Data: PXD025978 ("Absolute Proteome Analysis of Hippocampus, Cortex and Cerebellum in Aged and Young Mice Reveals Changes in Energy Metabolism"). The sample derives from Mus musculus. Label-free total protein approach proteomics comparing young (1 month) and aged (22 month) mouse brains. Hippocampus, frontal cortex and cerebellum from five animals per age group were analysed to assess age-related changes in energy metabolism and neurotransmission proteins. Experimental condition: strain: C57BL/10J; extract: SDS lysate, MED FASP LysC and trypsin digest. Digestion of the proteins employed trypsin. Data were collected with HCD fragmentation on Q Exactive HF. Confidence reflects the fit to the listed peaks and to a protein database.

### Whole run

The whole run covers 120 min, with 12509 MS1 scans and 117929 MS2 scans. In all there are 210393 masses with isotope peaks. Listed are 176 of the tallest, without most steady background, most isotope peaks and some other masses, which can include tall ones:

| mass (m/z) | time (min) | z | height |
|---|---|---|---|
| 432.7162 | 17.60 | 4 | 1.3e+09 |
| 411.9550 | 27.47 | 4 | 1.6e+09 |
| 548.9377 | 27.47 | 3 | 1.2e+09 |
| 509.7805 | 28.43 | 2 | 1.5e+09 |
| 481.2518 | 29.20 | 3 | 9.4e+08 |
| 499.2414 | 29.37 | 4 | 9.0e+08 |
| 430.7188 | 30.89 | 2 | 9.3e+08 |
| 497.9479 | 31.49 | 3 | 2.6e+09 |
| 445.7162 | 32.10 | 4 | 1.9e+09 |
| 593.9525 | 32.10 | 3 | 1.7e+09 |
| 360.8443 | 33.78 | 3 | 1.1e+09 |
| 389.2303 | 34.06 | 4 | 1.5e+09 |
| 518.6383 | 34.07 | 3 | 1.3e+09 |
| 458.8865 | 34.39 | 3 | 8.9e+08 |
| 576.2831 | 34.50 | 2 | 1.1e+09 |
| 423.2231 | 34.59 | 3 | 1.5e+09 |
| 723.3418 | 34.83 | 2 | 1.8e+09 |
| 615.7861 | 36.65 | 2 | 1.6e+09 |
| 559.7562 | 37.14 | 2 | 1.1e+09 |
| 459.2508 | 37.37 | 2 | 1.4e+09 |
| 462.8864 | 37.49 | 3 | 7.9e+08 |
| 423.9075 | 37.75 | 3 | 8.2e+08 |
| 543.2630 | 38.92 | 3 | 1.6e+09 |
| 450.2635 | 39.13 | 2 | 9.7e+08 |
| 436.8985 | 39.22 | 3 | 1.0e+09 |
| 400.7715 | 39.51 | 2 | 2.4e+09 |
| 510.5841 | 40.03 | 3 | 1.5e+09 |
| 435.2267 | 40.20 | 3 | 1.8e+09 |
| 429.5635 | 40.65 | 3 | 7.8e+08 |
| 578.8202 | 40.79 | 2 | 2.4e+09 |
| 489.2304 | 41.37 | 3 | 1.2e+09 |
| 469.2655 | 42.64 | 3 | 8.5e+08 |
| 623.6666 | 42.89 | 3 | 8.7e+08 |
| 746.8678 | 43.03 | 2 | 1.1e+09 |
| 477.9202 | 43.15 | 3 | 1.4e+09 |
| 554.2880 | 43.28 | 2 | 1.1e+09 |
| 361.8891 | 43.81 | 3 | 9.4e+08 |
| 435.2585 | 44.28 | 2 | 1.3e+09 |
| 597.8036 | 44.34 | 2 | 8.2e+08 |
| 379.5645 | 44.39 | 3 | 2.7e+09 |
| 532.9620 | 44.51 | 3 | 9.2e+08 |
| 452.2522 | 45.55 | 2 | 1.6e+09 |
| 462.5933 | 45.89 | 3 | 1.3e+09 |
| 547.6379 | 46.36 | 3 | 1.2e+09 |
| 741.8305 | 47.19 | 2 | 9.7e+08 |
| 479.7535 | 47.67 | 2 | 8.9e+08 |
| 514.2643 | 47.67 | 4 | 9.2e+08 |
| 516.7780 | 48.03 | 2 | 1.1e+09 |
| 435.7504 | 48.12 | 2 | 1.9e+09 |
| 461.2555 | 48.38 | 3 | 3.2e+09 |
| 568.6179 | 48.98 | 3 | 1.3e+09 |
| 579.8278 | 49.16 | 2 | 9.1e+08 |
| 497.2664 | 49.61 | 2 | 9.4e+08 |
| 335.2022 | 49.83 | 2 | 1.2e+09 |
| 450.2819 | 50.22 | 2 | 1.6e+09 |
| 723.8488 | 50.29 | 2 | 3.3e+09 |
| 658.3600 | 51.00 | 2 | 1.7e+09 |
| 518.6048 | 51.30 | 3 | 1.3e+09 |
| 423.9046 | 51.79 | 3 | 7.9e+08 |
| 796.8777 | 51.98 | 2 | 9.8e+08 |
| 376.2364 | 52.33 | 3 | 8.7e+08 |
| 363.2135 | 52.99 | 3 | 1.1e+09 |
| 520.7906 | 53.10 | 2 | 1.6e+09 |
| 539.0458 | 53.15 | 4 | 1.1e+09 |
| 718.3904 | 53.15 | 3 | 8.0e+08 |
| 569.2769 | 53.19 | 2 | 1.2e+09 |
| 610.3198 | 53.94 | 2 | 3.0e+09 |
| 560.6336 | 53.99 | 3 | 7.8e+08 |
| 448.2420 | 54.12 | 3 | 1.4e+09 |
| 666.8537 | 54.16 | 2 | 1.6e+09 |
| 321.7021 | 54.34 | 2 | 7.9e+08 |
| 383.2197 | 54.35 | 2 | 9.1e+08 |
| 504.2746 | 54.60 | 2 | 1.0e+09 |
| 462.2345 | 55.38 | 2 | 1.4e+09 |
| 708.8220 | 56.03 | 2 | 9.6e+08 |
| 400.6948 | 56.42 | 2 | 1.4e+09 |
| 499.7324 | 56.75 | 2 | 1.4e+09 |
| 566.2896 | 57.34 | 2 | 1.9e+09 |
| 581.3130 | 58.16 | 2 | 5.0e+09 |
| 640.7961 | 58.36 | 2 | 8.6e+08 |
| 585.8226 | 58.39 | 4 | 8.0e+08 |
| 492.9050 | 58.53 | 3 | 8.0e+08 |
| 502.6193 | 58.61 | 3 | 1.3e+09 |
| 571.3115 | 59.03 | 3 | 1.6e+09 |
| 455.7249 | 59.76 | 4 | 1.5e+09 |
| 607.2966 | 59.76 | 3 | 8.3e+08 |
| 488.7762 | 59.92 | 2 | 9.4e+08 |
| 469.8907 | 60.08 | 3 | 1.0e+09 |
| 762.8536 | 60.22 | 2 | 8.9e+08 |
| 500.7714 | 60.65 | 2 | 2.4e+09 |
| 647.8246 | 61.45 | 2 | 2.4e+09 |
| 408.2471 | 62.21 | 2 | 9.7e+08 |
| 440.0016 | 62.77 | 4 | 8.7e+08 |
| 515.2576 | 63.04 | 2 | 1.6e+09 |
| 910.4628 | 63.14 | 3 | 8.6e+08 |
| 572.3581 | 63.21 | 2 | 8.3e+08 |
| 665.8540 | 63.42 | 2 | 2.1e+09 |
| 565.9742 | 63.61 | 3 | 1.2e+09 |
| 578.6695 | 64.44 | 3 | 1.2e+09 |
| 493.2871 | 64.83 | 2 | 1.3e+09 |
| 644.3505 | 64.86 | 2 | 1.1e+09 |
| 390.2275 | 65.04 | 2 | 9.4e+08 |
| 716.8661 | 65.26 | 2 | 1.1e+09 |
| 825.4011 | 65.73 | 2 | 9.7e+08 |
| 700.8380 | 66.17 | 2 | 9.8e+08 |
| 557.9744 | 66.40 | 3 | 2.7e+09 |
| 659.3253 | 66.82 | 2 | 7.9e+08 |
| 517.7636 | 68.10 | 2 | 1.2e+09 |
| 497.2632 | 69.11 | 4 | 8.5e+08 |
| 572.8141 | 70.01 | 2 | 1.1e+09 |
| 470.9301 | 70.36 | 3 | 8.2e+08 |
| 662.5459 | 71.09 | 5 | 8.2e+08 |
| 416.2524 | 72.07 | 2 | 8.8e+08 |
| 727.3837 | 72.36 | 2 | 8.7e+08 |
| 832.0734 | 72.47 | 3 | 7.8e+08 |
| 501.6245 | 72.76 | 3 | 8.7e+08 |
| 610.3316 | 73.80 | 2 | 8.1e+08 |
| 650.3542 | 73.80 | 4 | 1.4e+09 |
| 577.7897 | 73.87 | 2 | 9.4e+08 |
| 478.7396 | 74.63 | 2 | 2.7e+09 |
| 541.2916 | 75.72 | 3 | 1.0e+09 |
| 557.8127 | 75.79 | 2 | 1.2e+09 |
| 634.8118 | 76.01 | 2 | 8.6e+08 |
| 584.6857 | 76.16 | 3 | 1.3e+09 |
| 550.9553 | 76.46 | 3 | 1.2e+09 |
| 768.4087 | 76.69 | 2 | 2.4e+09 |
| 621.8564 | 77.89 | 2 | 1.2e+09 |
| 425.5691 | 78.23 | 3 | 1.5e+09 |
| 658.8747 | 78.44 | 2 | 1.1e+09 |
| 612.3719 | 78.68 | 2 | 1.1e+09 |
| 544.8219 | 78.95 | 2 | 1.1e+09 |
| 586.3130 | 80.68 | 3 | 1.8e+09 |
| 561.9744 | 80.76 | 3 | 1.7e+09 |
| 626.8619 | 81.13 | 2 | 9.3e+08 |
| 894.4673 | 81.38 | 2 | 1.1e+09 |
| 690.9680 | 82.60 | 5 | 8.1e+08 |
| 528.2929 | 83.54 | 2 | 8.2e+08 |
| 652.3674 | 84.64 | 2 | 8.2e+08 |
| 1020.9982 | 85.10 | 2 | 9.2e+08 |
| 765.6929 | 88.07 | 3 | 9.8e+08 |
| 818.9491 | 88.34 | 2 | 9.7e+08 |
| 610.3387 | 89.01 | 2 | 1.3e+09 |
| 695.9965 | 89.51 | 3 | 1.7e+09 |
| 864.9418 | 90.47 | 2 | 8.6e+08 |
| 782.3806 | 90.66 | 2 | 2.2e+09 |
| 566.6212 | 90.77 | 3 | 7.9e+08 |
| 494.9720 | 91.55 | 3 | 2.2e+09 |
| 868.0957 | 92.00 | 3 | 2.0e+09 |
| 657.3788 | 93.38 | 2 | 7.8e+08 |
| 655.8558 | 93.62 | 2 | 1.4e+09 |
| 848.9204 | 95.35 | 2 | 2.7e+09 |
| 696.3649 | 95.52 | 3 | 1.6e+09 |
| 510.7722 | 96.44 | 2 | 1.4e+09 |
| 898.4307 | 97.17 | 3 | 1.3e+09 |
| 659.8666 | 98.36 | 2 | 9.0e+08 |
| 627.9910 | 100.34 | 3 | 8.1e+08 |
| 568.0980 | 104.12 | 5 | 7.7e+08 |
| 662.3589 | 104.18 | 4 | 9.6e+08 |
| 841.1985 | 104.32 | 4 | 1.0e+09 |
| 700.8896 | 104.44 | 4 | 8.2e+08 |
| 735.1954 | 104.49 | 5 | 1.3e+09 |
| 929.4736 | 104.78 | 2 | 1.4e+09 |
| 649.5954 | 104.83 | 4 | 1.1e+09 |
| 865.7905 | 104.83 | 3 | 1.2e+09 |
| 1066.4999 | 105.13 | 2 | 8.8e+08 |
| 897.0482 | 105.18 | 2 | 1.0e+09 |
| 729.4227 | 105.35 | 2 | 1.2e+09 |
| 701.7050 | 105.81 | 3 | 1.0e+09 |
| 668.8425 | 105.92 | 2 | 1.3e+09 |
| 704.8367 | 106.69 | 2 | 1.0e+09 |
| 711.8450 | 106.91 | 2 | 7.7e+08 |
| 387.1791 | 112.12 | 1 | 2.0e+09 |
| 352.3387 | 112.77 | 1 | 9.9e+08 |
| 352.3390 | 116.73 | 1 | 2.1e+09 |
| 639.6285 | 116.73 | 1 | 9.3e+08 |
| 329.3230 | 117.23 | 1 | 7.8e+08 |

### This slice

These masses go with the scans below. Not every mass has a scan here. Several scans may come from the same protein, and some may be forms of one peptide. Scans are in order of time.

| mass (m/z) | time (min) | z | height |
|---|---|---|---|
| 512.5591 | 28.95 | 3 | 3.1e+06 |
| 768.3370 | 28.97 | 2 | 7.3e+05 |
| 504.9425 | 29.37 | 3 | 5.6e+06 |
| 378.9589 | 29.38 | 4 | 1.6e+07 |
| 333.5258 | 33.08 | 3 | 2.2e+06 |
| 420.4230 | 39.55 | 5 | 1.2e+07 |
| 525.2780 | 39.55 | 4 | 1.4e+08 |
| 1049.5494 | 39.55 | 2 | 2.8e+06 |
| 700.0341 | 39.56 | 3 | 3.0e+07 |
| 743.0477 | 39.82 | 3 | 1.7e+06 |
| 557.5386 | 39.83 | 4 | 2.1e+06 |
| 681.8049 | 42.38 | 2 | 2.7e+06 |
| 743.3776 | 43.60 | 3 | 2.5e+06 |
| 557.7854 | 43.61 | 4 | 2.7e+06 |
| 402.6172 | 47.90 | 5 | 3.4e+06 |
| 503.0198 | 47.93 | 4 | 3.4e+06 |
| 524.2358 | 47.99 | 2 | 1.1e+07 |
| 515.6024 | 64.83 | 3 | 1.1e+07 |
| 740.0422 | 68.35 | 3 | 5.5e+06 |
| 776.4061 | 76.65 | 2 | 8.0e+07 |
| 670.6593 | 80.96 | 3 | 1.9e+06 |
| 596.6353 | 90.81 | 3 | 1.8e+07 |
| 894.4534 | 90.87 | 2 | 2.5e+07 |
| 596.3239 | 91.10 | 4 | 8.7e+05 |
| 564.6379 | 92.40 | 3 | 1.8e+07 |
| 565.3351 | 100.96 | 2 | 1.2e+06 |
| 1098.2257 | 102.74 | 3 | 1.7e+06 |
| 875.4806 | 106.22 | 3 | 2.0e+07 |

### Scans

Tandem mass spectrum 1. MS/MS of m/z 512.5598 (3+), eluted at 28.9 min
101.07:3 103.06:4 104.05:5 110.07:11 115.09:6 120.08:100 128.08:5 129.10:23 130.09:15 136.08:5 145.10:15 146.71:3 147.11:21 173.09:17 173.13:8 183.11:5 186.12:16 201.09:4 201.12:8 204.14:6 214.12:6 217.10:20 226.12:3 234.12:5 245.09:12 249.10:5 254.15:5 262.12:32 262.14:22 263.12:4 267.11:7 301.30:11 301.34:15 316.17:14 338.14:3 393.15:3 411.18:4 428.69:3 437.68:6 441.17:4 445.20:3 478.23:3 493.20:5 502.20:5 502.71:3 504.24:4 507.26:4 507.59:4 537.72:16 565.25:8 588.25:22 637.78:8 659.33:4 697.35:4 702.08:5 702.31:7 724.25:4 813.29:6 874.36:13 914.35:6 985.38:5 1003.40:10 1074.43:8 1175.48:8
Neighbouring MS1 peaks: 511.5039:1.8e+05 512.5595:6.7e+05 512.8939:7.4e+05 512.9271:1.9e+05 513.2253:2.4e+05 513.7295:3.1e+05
ID: FNVTAEGDHSTDDK, probability 0.99
Source protein: Nuclear receptor coactivator 7 (Ncoa7, Q6DFV7)
Assigned peaks: 110.07: immonium H | 120.08: immonium F | 129.10: y1-H2O | 130.09: y1-NH3 | 145.10: internal TA-CO | 147.11: y1 | 173.09: internal TA | 173.13: internal VT-CO | 183.11: internal VT-H2O | 186.12: internal NV-CO | 201.09: internal AE | 201.12: internal VT | 214.12: internal NV | 234.12: a2 | 245.09: b2-NH3 | 262.12: b2 | 262.14: y2 | 437.68: y8 2+ | 441.17: internal DHST | 493.20: y9-H2O 2+ | 502.20: y9 2+ | 537.72: y10 2+ | 565.25: y5 | 588.25: y11 2+ | 637.78: b12 2+ | 702.31: y6 | 874.36: y8 | 985.38: y9-H2O | 1003.40: y9 | 1074.43: y10 | 1175.48: y11

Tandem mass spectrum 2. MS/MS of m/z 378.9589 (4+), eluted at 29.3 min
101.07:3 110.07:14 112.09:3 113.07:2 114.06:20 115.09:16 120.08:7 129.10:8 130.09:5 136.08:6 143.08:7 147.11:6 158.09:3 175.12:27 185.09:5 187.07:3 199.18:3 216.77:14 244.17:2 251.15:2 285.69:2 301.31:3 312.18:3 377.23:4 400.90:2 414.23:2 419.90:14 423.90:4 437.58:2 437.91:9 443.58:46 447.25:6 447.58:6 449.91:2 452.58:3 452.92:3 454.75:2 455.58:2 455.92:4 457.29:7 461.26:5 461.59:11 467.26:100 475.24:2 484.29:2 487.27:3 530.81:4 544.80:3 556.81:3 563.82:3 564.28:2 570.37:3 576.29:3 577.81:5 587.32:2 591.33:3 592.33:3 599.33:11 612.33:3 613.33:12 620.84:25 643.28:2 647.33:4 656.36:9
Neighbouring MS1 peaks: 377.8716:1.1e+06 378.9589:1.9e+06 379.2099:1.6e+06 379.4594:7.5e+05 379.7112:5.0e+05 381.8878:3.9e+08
ID: [Acetyl]-AAAGARGLRATYHR, probability 0.99
Source protein: Mitochondrial pyruvate carrier 2 (Mpc2, Q9D023)
Assigned peaks: 110.07: immonium H | 112.09: immonium R-NH3 | 114.06: b1 | 115.09: internal AA-CO | 136.08: immonium Y | 143.08: internal AA | 158.09: y1-NH3 | 175.12: y1 | 185.09: b2 | 312.18: y2 | 400.90: y10 3+ | 419.90: y11 3+ | 443.58: y12 3+ | 467.26: y13 3+ | 475.24: y3 | 487.27: y8 2+ | 556.81: y9-NH3 2+ | 576.29: y4 | 592.33: b12-H2O 2+ | 620.84: y11-NH3 2+ | 647.33: y5 | 656.36: y12-NH3 2+

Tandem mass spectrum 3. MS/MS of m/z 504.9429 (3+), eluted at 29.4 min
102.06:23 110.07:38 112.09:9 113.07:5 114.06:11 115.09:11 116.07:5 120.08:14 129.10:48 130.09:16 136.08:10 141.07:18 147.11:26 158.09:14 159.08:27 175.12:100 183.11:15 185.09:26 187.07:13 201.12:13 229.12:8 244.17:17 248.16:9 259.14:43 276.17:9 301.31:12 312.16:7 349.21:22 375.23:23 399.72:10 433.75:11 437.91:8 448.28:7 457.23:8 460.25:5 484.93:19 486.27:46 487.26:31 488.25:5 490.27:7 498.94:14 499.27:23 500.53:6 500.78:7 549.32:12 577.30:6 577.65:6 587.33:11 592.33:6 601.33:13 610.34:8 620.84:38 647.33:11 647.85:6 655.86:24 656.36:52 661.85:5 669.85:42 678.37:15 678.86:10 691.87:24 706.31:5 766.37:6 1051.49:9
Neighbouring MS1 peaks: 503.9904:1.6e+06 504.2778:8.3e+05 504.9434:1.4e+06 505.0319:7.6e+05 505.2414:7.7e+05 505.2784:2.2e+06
The same neutral mass as scan 2, at another charge and at about the same time. Shared peaks include that scan's b1, b2, y1 and y5.
ID: [Acetyl]-AAAGARGLRATYHR, probability 0.90
Source protein: Mitochondrial pyruvate carrier 2 (Mpc2, Q9D023)
Assigned peaks: 110.07: immonium H | 112.09: immonium R-NH3 | 114.06: b1 | 136.08: immonium Y | 158.09: y1-NH3 | 175.12: y1 | 185.09: b2 | 433.75: b9 2+ | 457.23: y3-H2O | 498.94: p-H2O 3+ | 499.27: p-NH3 3+ | 592.33: b12-H2O 2+ | 601.33: b12 2+ | 620.84: y11-NH3 2+ | 647.33: y5 | 655.86: y12-H2O 2+ | 656.36: y12-NH3 2+ | 669.85: b13 2+ | 691.87: y13-NH3 2+
Apparently also in the isolation window: GEFKDEEETVTTK, 3+, precursor 504.91. Ions: 147.11: y1 | 187.07: b2 | 248.16: y2 | 349.21: y3 | 448.28: y4 | 549.32: y5 | 678.37: y6 | 706.31: b6

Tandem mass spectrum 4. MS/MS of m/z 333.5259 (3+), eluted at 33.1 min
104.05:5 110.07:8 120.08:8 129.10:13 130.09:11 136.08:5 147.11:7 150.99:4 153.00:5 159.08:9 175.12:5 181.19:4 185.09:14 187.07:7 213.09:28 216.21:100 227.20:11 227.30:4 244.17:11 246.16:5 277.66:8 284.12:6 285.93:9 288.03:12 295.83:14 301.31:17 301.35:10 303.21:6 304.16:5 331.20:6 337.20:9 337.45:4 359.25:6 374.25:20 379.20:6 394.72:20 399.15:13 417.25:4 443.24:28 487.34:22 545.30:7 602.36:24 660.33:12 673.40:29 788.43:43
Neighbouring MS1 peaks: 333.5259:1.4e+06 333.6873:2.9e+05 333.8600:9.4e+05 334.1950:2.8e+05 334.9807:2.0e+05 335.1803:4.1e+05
ID: LPDADLARK, probability 0.99
Source protein: Nuclear receptor coactivator 7 (Ncoa7, Q6DFV7)
Assigned peaks: 129.10: y1-H2O | 130.09: y1-NH3 | 147.11: y1 | 244.17: y4 2+ | 284.12: internal PDA | 295.83: y8 3+ | 303.21: y2 | 337.20: y6 2+ | 374.25: y3 | 379.20: b4-H2O | 394.72: y7 2+ | 399.15: internal PDAD | 443.24: y8 2+ | 487.34: y4 | 602.36: y5 | 673.40: y6 | 788.43: y7

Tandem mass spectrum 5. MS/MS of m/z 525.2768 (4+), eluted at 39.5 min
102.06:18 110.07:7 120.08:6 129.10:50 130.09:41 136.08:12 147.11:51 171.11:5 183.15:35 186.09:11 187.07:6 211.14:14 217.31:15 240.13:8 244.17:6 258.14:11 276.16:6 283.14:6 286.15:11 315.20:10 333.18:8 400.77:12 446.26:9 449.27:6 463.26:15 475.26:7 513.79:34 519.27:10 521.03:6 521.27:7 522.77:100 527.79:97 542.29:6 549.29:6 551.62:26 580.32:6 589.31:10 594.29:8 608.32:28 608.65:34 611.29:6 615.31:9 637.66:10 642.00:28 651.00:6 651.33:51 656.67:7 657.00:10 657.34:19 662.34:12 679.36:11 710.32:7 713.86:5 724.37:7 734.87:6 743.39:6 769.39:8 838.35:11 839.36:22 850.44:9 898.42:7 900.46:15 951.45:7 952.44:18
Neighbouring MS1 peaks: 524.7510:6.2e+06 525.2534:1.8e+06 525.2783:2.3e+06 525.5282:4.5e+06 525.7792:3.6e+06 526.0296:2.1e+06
ID: IGQTNVQKPDRHEGFMLK, probability 0.90
Source protein: Oxysterol-binding protein-related protein 6 (Osbpl6, Q8BXR9)
Assigned peaks: 102.06: immonium E | 110.07: immonium H | 120.08: immonium F | 129.10: y1-H2O | 130.09: y1-NH3 | 147.11: y1 | 171.11: b2 | 475.26: b9-NH3 2+ | 521.03: p-NH3 4+ | 521.27: y4-NH3 | 615.31: y10 2+ | 651.33: b17 3+ | 662.34: y17 3+ | 679.36: y11 2+ | 724.37: y6 | 734.87: y12-NH3 2+ | 743.39: y12 2+ | 900.46: y15 2+

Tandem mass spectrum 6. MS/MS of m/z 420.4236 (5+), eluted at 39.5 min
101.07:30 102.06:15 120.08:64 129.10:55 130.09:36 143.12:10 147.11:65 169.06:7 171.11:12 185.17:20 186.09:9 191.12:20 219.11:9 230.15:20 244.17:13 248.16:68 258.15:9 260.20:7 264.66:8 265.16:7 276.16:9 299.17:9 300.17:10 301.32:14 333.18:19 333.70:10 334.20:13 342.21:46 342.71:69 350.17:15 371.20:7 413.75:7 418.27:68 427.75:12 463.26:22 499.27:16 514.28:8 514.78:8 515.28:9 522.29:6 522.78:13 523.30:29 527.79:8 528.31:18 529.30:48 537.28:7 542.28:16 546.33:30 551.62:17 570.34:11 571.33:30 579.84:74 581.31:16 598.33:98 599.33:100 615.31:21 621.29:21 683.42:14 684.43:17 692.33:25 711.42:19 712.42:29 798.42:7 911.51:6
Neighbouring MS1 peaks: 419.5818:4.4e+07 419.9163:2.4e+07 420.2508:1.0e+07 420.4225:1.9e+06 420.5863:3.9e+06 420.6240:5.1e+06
The same neutral mass as scan 5, at another charge and at about the same time. Shared peaks include that scan's b2, y1 and y10 2+.
ID: IGQTNVQKPDRHEGFMLK, probability 0.90
Source protein: Oxysterol-binding protein-related protein 6 (Osbpl6, Q8BXR9)
Assigned peaks: 101.07: immonium Q | 102.06: immonium E | 120.08: immonium F | 129.10: y1-H2O | 130.09: y1-NH3 | 143.12: a2 | 147.11: y1 | 171.11: b2 | 260.20: y2 | 299.17: b3 | 615.31: y10 2+

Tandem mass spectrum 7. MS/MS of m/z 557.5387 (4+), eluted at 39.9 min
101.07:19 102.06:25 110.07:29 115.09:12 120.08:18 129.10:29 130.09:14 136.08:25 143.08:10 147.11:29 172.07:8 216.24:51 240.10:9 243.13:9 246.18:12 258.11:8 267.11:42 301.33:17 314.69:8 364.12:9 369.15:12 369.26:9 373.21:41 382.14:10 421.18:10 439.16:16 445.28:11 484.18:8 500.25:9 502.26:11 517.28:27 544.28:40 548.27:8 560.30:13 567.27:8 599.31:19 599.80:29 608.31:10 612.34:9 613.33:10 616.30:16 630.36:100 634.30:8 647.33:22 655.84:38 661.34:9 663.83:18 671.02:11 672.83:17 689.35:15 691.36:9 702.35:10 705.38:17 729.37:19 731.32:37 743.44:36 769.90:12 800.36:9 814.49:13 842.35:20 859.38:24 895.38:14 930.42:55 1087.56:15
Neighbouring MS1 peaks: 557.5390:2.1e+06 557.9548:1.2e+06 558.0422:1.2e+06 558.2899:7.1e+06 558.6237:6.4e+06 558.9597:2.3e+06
ID: RIVENGQERVEVEEDGQLK, probability 0.90
Source protein: DnaJ homolog subfamily B member 6 (Dnajb6, O54946)
Assigned peaks: 101.07: immonium Q | 102.06: immonium E | 129.10: y1-H2O | 130.09: y1-NH3 | 147.11: y1 | 369.26: b3 | 445.28: y4 | 560.30: y5 | 612.34: b5 | 647.33: b11-NH3 2+ | 655.84: b11 2+ | 689.35: y6 | 705.38: b12 2+ | 769.90: b13 2+

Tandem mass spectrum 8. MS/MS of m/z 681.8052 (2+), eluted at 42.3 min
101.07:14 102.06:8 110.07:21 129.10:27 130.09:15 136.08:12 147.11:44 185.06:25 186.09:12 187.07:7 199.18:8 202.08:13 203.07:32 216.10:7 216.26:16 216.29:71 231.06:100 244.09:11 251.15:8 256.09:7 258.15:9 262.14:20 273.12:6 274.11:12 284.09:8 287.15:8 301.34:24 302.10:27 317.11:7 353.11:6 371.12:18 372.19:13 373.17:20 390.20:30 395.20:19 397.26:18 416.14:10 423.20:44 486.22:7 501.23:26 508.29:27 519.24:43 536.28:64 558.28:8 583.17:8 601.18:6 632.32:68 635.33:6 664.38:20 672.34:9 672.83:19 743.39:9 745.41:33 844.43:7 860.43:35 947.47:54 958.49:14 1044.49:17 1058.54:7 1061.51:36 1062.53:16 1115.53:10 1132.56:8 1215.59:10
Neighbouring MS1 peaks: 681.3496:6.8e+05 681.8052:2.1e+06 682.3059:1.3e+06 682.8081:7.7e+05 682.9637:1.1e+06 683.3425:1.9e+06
ID: DDANSDILEQDK, probability 0.99
Source protein: Nuclear receptor coactivator 7 (Ncoa7, Q6DFV7)
Assigned peaks: 101.07: immonium Q | 102.06: immonium E | 129.10: y1-H2O | 130.09: y1-NH3 | 147.11: y1 | 186.09: internal AN | 187.07: internal DA | 202.08: internal NS | 203.07: a2 | 216.10: internal QD-CO | 231.06: b2 | 244.09: internal QD | 262.14: y2 | 274.11: a3 | 284.09: b3-H2O | 302.10: b3 | 317.11: internal NSD | 372.19: y3-H2O | 373.17: y3-NH3 | 390.20: y3 | 416.14: b4 | 486.22: internal LEQD | 501.23: y4-H2O | 519.24: y4 | 601.18: b6-NH3 | 632.32: y5 | 745.41: y6 | 860.43: y7 | 947.47: y8 | 1044.49: y9-NH3 | 1061.51: y9 | 1115.53: y10-NH3

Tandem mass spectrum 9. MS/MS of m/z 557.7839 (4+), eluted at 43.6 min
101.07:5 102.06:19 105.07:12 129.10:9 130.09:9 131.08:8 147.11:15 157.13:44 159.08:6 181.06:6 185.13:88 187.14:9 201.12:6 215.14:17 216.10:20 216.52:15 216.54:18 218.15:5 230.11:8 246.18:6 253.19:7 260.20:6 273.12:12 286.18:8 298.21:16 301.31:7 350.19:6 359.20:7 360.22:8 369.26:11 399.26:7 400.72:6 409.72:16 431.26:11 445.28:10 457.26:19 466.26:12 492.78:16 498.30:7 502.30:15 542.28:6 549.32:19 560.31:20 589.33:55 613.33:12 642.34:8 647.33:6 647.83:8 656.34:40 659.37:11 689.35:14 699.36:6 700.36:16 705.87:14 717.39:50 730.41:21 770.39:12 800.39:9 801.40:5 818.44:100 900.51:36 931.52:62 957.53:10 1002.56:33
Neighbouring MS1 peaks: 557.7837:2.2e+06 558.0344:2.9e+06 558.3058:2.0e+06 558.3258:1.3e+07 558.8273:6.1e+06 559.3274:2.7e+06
Relative to scan 7, the neutral mass is about 0.98 Da heavier. Shared peaks include that scan's b3, y1, y4, y5 and y6. Shifted by that mass, divided by the ion's charge: that scan's b5 to 613.33, b11 2+ to 656.34, b12 2+ to 705.87, b13 2+ to 770.39.
ID: RIVEN[Deamidated]GQERVEVEEDGQLK, probability 0.99
Source protein: DnaJ homolog subfamily B member 6 (Dnajb6, O54946)
Assigned peaks: 101.07: immonium Q | 102.06: immonium E | 129.10: y1-H2O | 130.09: y1-NH3 | 147.11: y1 | 260.20: y2 | 369.26: b3 | 445.28: y4 | 498.30: b4 | 542.28: b9 2+ | 560.31: y5 | 613.33: b5 | 642.34: y11-H2O 2+ | 647.33: b11-H2O 2+ | 647.83: b11-NH3 2+ | 656.34: b11 2+ | 689.35: y6 | 705.87: b12 2+ | 770.39: b13 2+ | 800.39: y7-H2O

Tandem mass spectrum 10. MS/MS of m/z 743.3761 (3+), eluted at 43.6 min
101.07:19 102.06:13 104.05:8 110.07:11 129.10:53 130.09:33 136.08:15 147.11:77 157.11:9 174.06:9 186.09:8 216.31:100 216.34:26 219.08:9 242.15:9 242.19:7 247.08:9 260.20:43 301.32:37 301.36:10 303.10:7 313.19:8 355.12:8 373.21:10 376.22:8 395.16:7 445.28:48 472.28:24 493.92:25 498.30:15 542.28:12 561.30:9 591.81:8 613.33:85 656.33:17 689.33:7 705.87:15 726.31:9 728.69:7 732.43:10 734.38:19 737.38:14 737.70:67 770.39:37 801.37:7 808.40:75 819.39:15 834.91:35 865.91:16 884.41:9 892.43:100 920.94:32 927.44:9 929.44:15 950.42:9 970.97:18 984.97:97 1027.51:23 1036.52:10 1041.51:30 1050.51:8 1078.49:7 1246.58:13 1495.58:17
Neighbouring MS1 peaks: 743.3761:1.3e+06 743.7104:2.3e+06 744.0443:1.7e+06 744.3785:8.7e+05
The same neutral mass as scan 9, in a different charge state and at about the same time. Recurring here: scan 9's b9 2+, b11 2+, b12 2+, b13 2+, y1, y2, y4 and y6.
ID: RIVEN[Deamidated]GQERVEVEEDGQLK, probability 0.99
Source protein: DnaJ homolog subfamily B member 6 (Dnajb6, O54946)
Assigned peaks: 101.07: immonium Q | 102.06: immonium E | 129.10: y1-H2O | 130.09: y1-NH3 | 147.11: y1 | 186.09: internal GQ | 242.15: internal QL | 242.19: y2-H2O | 260.20: y2 | 445.28: y4 | 498.30: b4 | 542.28: b9 2+ | 591.81: b10 2+ | 613.33: b5 | 656.33: b11 2+ | 689.33: y6 | 705.87: b12 2+ | 737.38: p-H2O 3+ | 737.70: p-NH3 3+ | 770.39: b13 2+ | 801.37: y7-NH3 | 808.40: y14 2+ | 834.91: b14 2+ | 865.91: y15 2+ | 892.43: b15 2+ | 920.94: b16 2+ | 927.44: b8 | 970.97: y17-H2O 2+ | 984.97: b17 2+ | 1027.51: y18-H2O 2+ | 1036.52: y18 2+ | 1041.51: b18 2+

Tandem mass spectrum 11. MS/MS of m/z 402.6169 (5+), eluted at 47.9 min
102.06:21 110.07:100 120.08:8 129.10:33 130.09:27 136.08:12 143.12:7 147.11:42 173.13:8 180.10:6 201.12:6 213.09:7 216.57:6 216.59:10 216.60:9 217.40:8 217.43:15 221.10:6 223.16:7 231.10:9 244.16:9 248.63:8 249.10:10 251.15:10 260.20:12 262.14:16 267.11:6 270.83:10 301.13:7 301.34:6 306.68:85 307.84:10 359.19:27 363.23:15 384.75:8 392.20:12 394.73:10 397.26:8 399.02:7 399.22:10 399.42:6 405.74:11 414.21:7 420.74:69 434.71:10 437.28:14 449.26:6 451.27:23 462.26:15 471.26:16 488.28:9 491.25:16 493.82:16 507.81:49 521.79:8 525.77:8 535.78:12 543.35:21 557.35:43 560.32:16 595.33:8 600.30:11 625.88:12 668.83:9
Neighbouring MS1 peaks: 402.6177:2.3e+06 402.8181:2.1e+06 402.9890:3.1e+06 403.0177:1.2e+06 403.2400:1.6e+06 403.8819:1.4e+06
ID: ARRIDLDTEEHIYHLK, probability 0.99
Source protein: Oxysterol-binding protein-related protein 6 (Osbpl6, Q8BXR9)
Assigned peaks: 102.06: immonium E | 110.07: immonium H | 129.10: y1-H2O | 130.09: y1-NH3 | 136.08: immonium Y | 147.11: y1 | 213.09: internal TE-H2O | 223.16: internal HI-CO | 231.10: internal TE | 249.10: internal EH-H2O | 251.15: internal HI | 260.20: y2 | 267.11: internal EH | 270.83: y6 3+ | 301.13: internal YH | 306.68: b5 2+ | 363.23: b6 2+ | 397.26: y3 | 399.02: p-H2O 5+ | 399.22: p-NH3 5+ | 399.42: p-NH3 5+ isotope | 405.74: y6 2+ | 414.21: internal HIY | 420.74: b7 2+ | 462.26: b8-H2O 2+ | 471.26: b8 2+ | 525.77: y8-H2O 2+ | 535.78: b9 2+ | 560.32: y4 | 595.33: b5-NH3 | 600.30: b10 2+ | 668.83: b11 2+

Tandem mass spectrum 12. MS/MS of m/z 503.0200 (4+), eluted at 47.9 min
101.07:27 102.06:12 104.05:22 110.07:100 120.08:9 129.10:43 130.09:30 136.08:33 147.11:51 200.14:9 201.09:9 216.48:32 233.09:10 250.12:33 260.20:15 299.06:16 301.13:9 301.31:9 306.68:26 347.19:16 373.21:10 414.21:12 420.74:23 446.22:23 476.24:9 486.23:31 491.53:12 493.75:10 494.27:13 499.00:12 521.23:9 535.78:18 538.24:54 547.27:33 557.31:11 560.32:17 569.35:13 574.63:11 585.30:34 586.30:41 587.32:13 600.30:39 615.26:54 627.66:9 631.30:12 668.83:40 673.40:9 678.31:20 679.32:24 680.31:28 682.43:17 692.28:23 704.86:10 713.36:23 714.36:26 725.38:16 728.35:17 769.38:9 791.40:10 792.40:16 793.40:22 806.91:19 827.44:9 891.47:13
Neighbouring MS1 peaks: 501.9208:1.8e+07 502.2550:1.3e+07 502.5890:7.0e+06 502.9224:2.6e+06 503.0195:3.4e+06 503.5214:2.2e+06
Same neutral mass as scan 11, at another charge and at about the same time. Recurring here: scan 11's b5 2+, b7 2+, b9 2+, b10 2+, b11 2+, y1, y2 and y4.
ID: ARRIDLDTEEHIYHLK, probability 0.99
Source protein: Oxysterol-binding protein-related protein 6 (Osbpl6, Q8BXR9)
Assigned peaks: 102.06: immonium E | 110.07: immonium H | 129.10: y1-H2O | 130.09: y1-NH3 | 136.08: immonium Y | 147.11: y1 | 260.20: y2 | 306.68: b5 2+ | 414.21: internal HIY | 420.74: b7 2+ | 446.22: b11 3+ | 535.78: b9 2+ | 560.32: y4 | 585.30: y9 2+ | 600.30: b10 2+ | 668.83: b11 2+ | 673.40: y5 | 725.38: b12 2+ | 806.91: b13 2+ | 891.47: y14 2+
Apparently also in the isolation window: EREAVQLMAEAEK, 3+, precursor 501.92. Ions: 347.19: y3 | 476.24: y4 | 486.23: b4 | 547.27: y5 | 678.31: y6 | 713.36: b6 | 791.40: y7

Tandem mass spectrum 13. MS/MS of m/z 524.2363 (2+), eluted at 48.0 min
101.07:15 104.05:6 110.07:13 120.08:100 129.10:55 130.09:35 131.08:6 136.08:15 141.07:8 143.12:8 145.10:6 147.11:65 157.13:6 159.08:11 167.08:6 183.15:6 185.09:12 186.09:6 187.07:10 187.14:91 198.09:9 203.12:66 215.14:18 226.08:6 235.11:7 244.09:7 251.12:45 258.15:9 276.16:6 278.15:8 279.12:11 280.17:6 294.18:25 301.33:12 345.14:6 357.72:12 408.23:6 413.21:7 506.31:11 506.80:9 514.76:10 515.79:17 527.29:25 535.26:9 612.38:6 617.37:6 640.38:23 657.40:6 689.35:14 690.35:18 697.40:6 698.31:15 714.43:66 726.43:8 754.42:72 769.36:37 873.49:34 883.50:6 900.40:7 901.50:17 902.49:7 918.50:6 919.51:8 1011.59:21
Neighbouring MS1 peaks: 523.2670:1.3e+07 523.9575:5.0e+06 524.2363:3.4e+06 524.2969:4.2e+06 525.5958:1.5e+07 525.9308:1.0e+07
ID: FMAYEQMK, probability 0.99
Source protein: Mitochondrial adenyl nucleotide antiporter SLC25A25 (Slc25a25, A2ASZ8)
Assigned peaks: 101.07: immonium Q | 104.05: immonium M | 120.08: immonium F | 129.10: y1-H2O | 130.09: y1-NH3 | 136.08: immonium Y | 147.11: y1 | 251.12: a2 | 278.15: y2 | 279.12: b2 | 535.26: y4 | 698.31: y5 | 769.36: y6 | 900.40: y7

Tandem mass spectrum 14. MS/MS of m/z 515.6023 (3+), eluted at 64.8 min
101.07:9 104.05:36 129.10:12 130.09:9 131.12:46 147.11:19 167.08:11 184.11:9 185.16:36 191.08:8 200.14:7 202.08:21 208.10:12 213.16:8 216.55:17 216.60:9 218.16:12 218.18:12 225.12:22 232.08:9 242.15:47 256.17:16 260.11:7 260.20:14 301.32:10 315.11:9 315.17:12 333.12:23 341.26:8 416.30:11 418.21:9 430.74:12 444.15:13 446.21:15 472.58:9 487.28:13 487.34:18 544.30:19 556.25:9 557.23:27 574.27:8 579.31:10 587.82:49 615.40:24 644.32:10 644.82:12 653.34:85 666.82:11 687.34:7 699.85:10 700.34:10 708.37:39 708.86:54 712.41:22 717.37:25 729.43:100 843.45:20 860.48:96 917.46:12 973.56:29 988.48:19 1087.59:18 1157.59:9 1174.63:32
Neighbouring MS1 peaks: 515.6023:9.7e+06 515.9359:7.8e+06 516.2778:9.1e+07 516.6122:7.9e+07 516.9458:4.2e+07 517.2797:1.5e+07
ID: LVCAGLADMARPAEK, probability 0.50
Source protein: Mitochondrial pyruvate carrier 2 (Mpc2, Q9D023), if the peptide is right
Assigned peaks: 104.05: immonium M | 129.10: y1-H2O | 130.09: y1-NH3 | 147.11: y1 | 185.16: a2 | 213.16: b2 | 666.82: y13 2+ | 699.85: b14 2+ | 917.46: y8 | 988.48: y9

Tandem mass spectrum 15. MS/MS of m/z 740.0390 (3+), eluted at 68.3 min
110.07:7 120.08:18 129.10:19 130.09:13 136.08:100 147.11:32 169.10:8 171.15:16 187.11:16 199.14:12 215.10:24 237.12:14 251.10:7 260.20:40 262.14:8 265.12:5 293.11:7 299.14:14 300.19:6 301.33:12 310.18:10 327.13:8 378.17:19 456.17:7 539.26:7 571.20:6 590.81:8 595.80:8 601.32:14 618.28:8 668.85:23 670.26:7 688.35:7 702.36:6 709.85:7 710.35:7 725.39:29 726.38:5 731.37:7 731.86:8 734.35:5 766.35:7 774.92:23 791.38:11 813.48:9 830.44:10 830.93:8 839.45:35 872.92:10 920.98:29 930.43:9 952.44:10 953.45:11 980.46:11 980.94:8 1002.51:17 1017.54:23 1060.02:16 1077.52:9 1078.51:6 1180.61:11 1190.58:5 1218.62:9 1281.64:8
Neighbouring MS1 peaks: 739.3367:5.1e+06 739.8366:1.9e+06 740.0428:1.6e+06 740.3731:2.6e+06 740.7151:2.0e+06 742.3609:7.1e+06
ID: VDYYEVLGVQRHASPEDIK, probability 0.90
Source protein: DnaJ homolog subfamily B member 6 (Dnajb6, O54946)
Assigned peaks: 110.07: immonium H | 129.10: y1-H2O | 130.09: y1-NH3 | 136.08: immonium Y | 147.11: y1 | 187.11: a2 | 215.10: b2 | 260.20: y2 | 299.14: internal YY-CO | 327.13: internal YY | 378.17: b3 | 456.17: internal YYE | 571.20: internal DYYE | 590.81: y10 2+ | 601.32: y5 | 668.85: y12 2+ | 688.35: y6 | 725.39: y13 2+ | 774.92: y14 2+ | 830.44: y15-H2O 2+ | 830.93: y15-NH3 2+ | 839.45: y15 2+ | 920.98: y16 2+ | 1002.51: y17 2+ | 1060.02: y18 2+ | 1180.61: y10

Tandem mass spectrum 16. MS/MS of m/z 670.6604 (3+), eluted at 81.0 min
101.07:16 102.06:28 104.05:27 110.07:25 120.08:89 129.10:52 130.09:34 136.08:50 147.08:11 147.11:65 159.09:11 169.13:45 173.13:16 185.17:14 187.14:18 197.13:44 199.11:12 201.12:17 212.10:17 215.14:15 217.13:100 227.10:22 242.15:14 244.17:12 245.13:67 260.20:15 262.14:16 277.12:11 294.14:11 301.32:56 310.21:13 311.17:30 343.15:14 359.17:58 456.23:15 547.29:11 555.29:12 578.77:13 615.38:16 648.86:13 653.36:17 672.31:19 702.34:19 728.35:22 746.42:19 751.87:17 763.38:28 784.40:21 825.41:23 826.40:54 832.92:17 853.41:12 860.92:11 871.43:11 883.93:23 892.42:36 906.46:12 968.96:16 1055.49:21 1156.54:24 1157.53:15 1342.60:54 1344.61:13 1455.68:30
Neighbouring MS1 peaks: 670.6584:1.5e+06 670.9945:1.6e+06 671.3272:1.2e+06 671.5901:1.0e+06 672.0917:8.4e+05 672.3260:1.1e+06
ID: PFNPVLGETYECIREDK, probability 0.99
Source protein: Oxysterol-binding protein-related protein 6 (Osbpl6, Q8BXR9)
Assigned peaks: 102.06: immonium E | 120.08: immonium F | 129.10: y1-H2O | 130.09: y1-NH3 | 136.08: immonium Y | 147.11: y1 | 169.13: internal PV-CO | 197.13: internal PV | 212.10: internal NP | 217.13: a2 | 245.13: b2 | 262.14: y2 | 310.21: internal PVL | 311.17: internal NPV | 359.17: b3 | 456.23: b4 | 547.29: y4 | 555.29: b5 | 578.77: y9 2+ | 728.35: y12 2+ | 763.38: y6 | 826.40: y14 2+ | 892.42: y7 | 1055.49: y8 | 1156.54: y9 | 1342.60: y11 | 1455.68: y12

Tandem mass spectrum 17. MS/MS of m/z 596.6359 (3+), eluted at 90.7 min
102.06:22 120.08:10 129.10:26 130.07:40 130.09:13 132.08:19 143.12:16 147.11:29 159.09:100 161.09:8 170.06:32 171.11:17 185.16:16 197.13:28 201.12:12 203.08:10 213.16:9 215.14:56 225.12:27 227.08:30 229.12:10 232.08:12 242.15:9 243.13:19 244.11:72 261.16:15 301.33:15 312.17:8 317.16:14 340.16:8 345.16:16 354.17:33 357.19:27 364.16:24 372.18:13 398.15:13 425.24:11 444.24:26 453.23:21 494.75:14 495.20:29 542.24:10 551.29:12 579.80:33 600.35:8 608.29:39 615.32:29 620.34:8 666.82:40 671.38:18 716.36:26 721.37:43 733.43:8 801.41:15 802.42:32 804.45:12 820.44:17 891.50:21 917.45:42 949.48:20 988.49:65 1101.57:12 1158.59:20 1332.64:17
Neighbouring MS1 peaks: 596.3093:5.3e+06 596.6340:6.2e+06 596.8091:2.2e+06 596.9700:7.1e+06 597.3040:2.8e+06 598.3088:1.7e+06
ID: WGLVCAGLADMARPAEK, probability 0.99
Source protein: Mitochondrial pyruvate carrier 2 (Mpc2, Q9D023)
Assigned peaks: 102.06: immonium E | 129.10: y1-H2O | 130.09: y1-NH3 | 143.12: internal GL-CO | 147.11: y1 | 159.09: immonium W | 171.11: internal GL | 185.16: internal LV-CO | 203.08: internal VC | 213.16: internal LV | 232.08: internal CAG | 242.15: internal AGL | 244.11: b2 | 345.16: internal CAGL | 357.19: b3 | 444.24: y4 | 494.75: y9 2+ | 551.29: y10 2+ | 579.80: y11 2+ | 600.35: y5 | 615.32: y12 2+ | 666.82: y13 2+ | 671.38: y6 | 716.36: y14 2+ | 801.41: y16 2+ | 802.42: y7 | 917.45: y8 | 988.49: y9 | 1101.57: y10 | 1158.59: y11 | 1332.64: y13

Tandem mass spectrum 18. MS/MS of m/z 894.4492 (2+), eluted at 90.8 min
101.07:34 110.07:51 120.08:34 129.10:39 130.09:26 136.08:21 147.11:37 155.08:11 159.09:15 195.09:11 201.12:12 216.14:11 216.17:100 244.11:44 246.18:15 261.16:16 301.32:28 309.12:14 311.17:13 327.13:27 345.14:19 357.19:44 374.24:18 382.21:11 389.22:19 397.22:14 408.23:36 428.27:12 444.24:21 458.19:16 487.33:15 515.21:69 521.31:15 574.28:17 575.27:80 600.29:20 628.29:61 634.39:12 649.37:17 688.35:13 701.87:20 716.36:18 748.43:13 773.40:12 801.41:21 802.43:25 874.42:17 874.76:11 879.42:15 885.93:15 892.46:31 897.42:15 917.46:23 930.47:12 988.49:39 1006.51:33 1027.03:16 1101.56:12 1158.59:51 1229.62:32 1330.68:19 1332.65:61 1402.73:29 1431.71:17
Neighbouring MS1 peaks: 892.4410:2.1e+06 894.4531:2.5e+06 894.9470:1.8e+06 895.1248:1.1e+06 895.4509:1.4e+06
The same neutral mass as scan 17, in a different charge state and at about the same time. Shared peaks include that scan's y7, y8, y9, y10, y11, y13, y14 2+ and y16 2+.
ID: WGLVCAGLADMARPAEK, probability 0.99
Source protein: Mitochondrial pyruvate carrier 2 (Mpc2, Q9D023)
Assigned peaks: 129.10: y1-H2O | 130.09: y1-NH3 | 147.11: y1 | 159.09: immonium W | 244.11: b2 | 357.19: b3 | 444.24: y4 | 716.36: y14 2+ | 801.41: y16 2+ | 802.43: y7 | 885.93: p-NH3 2+ | 917.46: y8 | 988.49: y9 | 1101.56: y10 | 1158.59: y11 | 1229.62: y12 | 1332.65: y13 | 1431.71: y14

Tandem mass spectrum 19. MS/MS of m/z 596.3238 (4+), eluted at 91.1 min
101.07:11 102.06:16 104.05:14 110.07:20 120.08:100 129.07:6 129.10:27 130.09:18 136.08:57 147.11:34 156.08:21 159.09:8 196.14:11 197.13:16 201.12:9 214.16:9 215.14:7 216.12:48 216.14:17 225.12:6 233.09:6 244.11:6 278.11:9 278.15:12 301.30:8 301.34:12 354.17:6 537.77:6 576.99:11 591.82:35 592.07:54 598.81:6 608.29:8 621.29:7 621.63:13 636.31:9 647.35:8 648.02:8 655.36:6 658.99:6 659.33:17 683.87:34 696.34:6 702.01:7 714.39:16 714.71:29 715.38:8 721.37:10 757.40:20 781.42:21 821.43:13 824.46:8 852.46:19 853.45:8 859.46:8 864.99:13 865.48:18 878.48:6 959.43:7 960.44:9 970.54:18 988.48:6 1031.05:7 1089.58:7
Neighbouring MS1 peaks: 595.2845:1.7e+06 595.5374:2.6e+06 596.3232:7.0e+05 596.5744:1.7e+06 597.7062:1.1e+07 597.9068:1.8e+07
ID: QILRTEGAFGLYRGLAPNFMK, probability 0.90
Source protein: Mitochondrial adenyl nucleotide antiporter SLC25A25 (Slc25a25, A2ASZ8)
Assigned peaks: 101.07: a1 | 102.06: immonium E | 104.05: immonium M | 120.08: immonium F | 129.07: internal GA | 129.10: y1-H2O | 130.09: y1-NH3 | 136.08: immonium Y | 147.11: y1 | 214.16: a2 | 225.12: b2-NH3 | 278.15: y2 | 591.82: p-H2O 4+ | 592.07: p-NH3 4+ | 598.81: y10 2+ | 636.31: y5 | 655.36: y11 2+ | 683.87: y12 2+ | 714.39: y19 3+ | 757.40: y13 2+ | 781.42: b7-NH3 | 821.43: y15 2+ | 852.46: b8-NH3 | 864.99: b16-H2O 2+ | 865.48: b16-NH3 2+ | 970.54: b18-H2O 2+

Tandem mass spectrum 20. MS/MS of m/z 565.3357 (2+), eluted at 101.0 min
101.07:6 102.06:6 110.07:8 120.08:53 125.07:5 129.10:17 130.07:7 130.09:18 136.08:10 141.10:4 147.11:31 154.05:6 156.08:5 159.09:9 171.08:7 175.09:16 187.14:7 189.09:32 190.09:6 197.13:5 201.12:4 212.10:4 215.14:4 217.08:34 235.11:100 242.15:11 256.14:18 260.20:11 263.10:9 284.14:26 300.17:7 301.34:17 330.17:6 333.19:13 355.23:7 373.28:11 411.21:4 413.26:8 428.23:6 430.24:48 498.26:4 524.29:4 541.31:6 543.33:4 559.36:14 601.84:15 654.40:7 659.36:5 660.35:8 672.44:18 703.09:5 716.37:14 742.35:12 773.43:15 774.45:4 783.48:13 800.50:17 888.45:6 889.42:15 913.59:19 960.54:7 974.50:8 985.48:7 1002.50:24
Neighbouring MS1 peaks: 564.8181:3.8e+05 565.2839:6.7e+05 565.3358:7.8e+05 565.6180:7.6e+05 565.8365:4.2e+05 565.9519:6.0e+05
ID: SEIQLWLLK, probability 0.99
Source protein: Nuclear receptor coactivator 7 (Ncoa7, Q6DFV7)
Assigned peaks: 101.07: immonium Q | 102.06: immonium E | 129.10: y1-H2O | 130.09: y1-NH3 | 147.11: y1 | 159.09: immonium W | 189.09: a2 | 190.09: a2 isotope | 217.08: b2 | 260.20: y2 | 330.17: b3 | 355.23: internal IQL | 373.28: y3 | 413.26: internal LWL | 428.23: internal QLW | 541.31: internal IQLW | 559.36: y4 | 672.44: y5 | 783.48: y6-NH3 | 800.50: y6 | 913.59: y7

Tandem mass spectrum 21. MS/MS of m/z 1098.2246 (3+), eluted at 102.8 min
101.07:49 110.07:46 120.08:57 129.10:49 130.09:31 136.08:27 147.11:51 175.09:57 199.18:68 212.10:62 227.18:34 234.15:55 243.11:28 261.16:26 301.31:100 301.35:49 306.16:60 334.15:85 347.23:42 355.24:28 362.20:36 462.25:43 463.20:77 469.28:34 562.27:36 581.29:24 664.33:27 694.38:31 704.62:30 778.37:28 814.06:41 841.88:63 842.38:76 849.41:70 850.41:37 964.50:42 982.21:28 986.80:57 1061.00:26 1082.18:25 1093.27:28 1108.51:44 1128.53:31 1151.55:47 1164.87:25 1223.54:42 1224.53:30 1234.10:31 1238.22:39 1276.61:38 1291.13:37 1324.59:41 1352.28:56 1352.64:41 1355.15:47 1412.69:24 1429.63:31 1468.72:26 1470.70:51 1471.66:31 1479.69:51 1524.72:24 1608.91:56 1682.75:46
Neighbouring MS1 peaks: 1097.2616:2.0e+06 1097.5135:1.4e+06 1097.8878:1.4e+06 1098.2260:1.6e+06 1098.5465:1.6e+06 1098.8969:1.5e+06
ID: LLQNLEILQRTQSAPNFTDMQANCVDISK via the M+2 peak, probability 0.99
Source protein: Oxysterol-binding protein-related protein 6 (Osbpl6, Q8BXR9)
Assigned peaks: 101.07: immonium Q | 120.08: immonium F | 129.10: y1-H2O | 130.09: y1-NH3 | 147.11: y1 | 199.18: a2 | 227.18: b2 | 234.15: y2 | 347.23: y3 | 355.24: b3 | 462.25: y4 | 469.28: b4 | 664.33: y6 | 694.38: b6-NH3 | 778.37: y7 | 841.88: y15 2+ | 842.38: y15 2+ isotope | 849.41: y8 | 1108.51: y10 | 1223.54: y11 | 1234.10: y22 2+ | 1324.59: y12 | 1355.15: y24 2+ | 1468.72: y26 2+ | 1471.66: y13 | 1608.91: b14 | 1682.75: y15

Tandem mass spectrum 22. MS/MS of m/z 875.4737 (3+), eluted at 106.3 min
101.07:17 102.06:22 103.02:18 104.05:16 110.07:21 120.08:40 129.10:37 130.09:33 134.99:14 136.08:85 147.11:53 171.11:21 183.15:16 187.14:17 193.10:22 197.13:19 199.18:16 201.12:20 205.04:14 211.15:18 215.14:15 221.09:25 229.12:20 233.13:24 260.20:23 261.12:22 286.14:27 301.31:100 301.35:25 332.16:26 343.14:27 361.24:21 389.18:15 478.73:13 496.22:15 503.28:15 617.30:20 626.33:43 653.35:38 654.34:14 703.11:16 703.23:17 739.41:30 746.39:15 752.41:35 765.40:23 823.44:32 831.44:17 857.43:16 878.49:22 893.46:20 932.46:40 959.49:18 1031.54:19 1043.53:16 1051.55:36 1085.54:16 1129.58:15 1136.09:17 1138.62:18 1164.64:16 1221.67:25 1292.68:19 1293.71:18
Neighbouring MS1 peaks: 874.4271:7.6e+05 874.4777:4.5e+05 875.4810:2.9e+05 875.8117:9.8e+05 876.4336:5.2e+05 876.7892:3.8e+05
ID: GYIPNMLGIIPYAGIDLAVYETLK, probability 0.90
Source protein: Mitochondrial adenyl nucleotide antiporter SLC25A25 (Slc25a25, A2ASZ8)
Assigned peaks: 102.06: immonium E | 104.05: immonium M | 129.10: y1-H2O | 130.09: y1-NH3 | 136.08: immonium Y | 147.11: y1 | 193.10: a2 | 221.09: b2 | 260.20: y2 | 286.14: internal GID | 332.16: internal PYA | 343.14: internal PNM | 361.24: y3 | 389.18: internal PYAG | 626.33: internal PNMLGI | 653.35: y5 | 752.41: y6 | 823.44: y7 | 959.49: b9 | 1051.55: y9 | 1164.64: y10 | 1221.67: y11

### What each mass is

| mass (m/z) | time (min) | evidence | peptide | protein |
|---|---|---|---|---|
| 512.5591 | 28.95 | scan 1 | FNVTAEGDHSTDDK | Ncoa7 |
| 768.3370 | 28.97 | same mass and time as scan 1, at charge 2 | FNVTAEGDHSTDDK | Ncoa7 |
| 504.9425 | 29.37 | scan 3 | [Acetyl]-AAAGARGLRATYHR | Mpc2 |
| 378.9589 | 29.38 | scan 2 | [Acetyl]-AAAGARGLRATYHR | Mpc2 |
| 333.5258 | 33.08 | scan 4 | LPDADLARK | Ncoa7 |
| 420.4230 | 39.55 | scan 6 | IGQTNVQKPDRHEGFMLK | Osbpl6 |
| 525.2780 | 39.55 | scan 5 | IGQTNVQKPDRHEGFMLK | Osbpl6 |
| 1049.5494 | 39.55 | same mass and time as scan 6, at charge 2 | IGQTNVQKPDRHEGFMLK | Osbpl6 |
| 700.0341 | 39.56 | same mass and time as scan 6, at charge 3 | IGQTNVQKPDRHEGFMLK | Osbpl6 |
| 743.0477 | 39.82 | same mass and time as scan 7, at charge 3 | RIVENGQERVEVEEDGQLK | Dnajb6 |
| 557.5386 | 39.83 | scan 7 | RIVENGQERVEVEEDGQLK | Dnajb6 |
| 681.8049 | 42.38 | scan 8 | DDANSDILEQDK | Ncoa7 |
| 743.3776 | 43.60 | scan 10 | RIVEN[Deamidated]GQERVEVEEDGQLK | Dnajb6 |
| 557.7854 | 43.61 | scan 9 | RIVEN[Deamidated]GQERVEVEEDGQLK | Dnajb6 |
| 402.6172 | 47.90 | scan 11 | ARRIDLDTEEHIYHLK | Osbpl6 |
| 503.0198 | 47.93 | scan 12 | ARRIDLDTEEHIYHLK | Osbpl6 |
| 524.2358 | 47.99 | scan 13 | FMAYEQMK | Slc25a25 |
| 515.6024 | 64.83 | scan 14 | LVCAGLADMARPAEK (uncertain) | Mpc2, if the peptide is right |
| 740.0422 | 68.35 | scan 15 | VDYYEVLGVQRHASPEDIK | Dnajb6 |
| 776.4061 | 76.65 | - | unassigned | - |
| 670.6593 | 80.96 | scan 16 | PFNPVLGETYECIREDK | Osbpl6 |
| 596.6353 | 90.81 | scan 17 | WGLVCAGLADMARPAEK | Mpc2 |
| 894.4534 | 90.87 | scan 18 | WGLVCAGLADMARPAEK | Mpc2 |
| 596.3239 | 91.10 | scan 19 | QILRTEGAFGLYRGLAPNFMK | Slc25a25 |
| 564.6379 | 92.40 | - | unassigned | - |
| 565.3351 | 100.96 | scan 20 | SEIQLWLLK | Ncoa7 |
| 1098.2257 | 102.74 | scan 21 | LLQNLEILQRTQSAPNFTDMQANCVDISK via the M+2 peak | Osbpl6 |
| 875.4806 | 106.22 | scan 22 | GYIPNMLGIIPYAGIDLAVYETLK | Slc25a25 |

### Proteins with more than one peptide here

- Scans 1, 4, 8 and 20: 4 peptides of Nuclear receptor coactivator 7 (Ncoa7, Q6DFV7). These scans cover residues 46-71, 193-201 and 626-634 of its 943 residues.
- Scans 2, 3, 17 and 18: 2 peptides of Mitochondrial pyruvate carrier 2 (Mpc2, Q9D023). These scans cover residues 2-15 and 50-66 of its 127 residues. Scan 14 may belong here too.
- Scans 5, 6, 11, 12, 16 and 21: 4 peptides of Oxysterol-binding protein-related protein 6 (Osbpl6, Q8BXR9). These scans cover residues 78-95, 147-162, 278-306 and 672-688 of its 959 residues.
- Scans 7, 9, 10 and 15: 2 peptides of DnaJ homolog subfamily B member 6 (Dnajb6, O54946). These scans cover residues 2-20 and 208-226 of its 365 residues.
- Scans 13, 19 and 22: 3 peptides of Mitochondrial adenyl nucleotide antiporter SLC25A25 (Slc25a25, A2ASZ8). These scans cover residues 261-268, 338-361 and 425-445 of its 469 residues.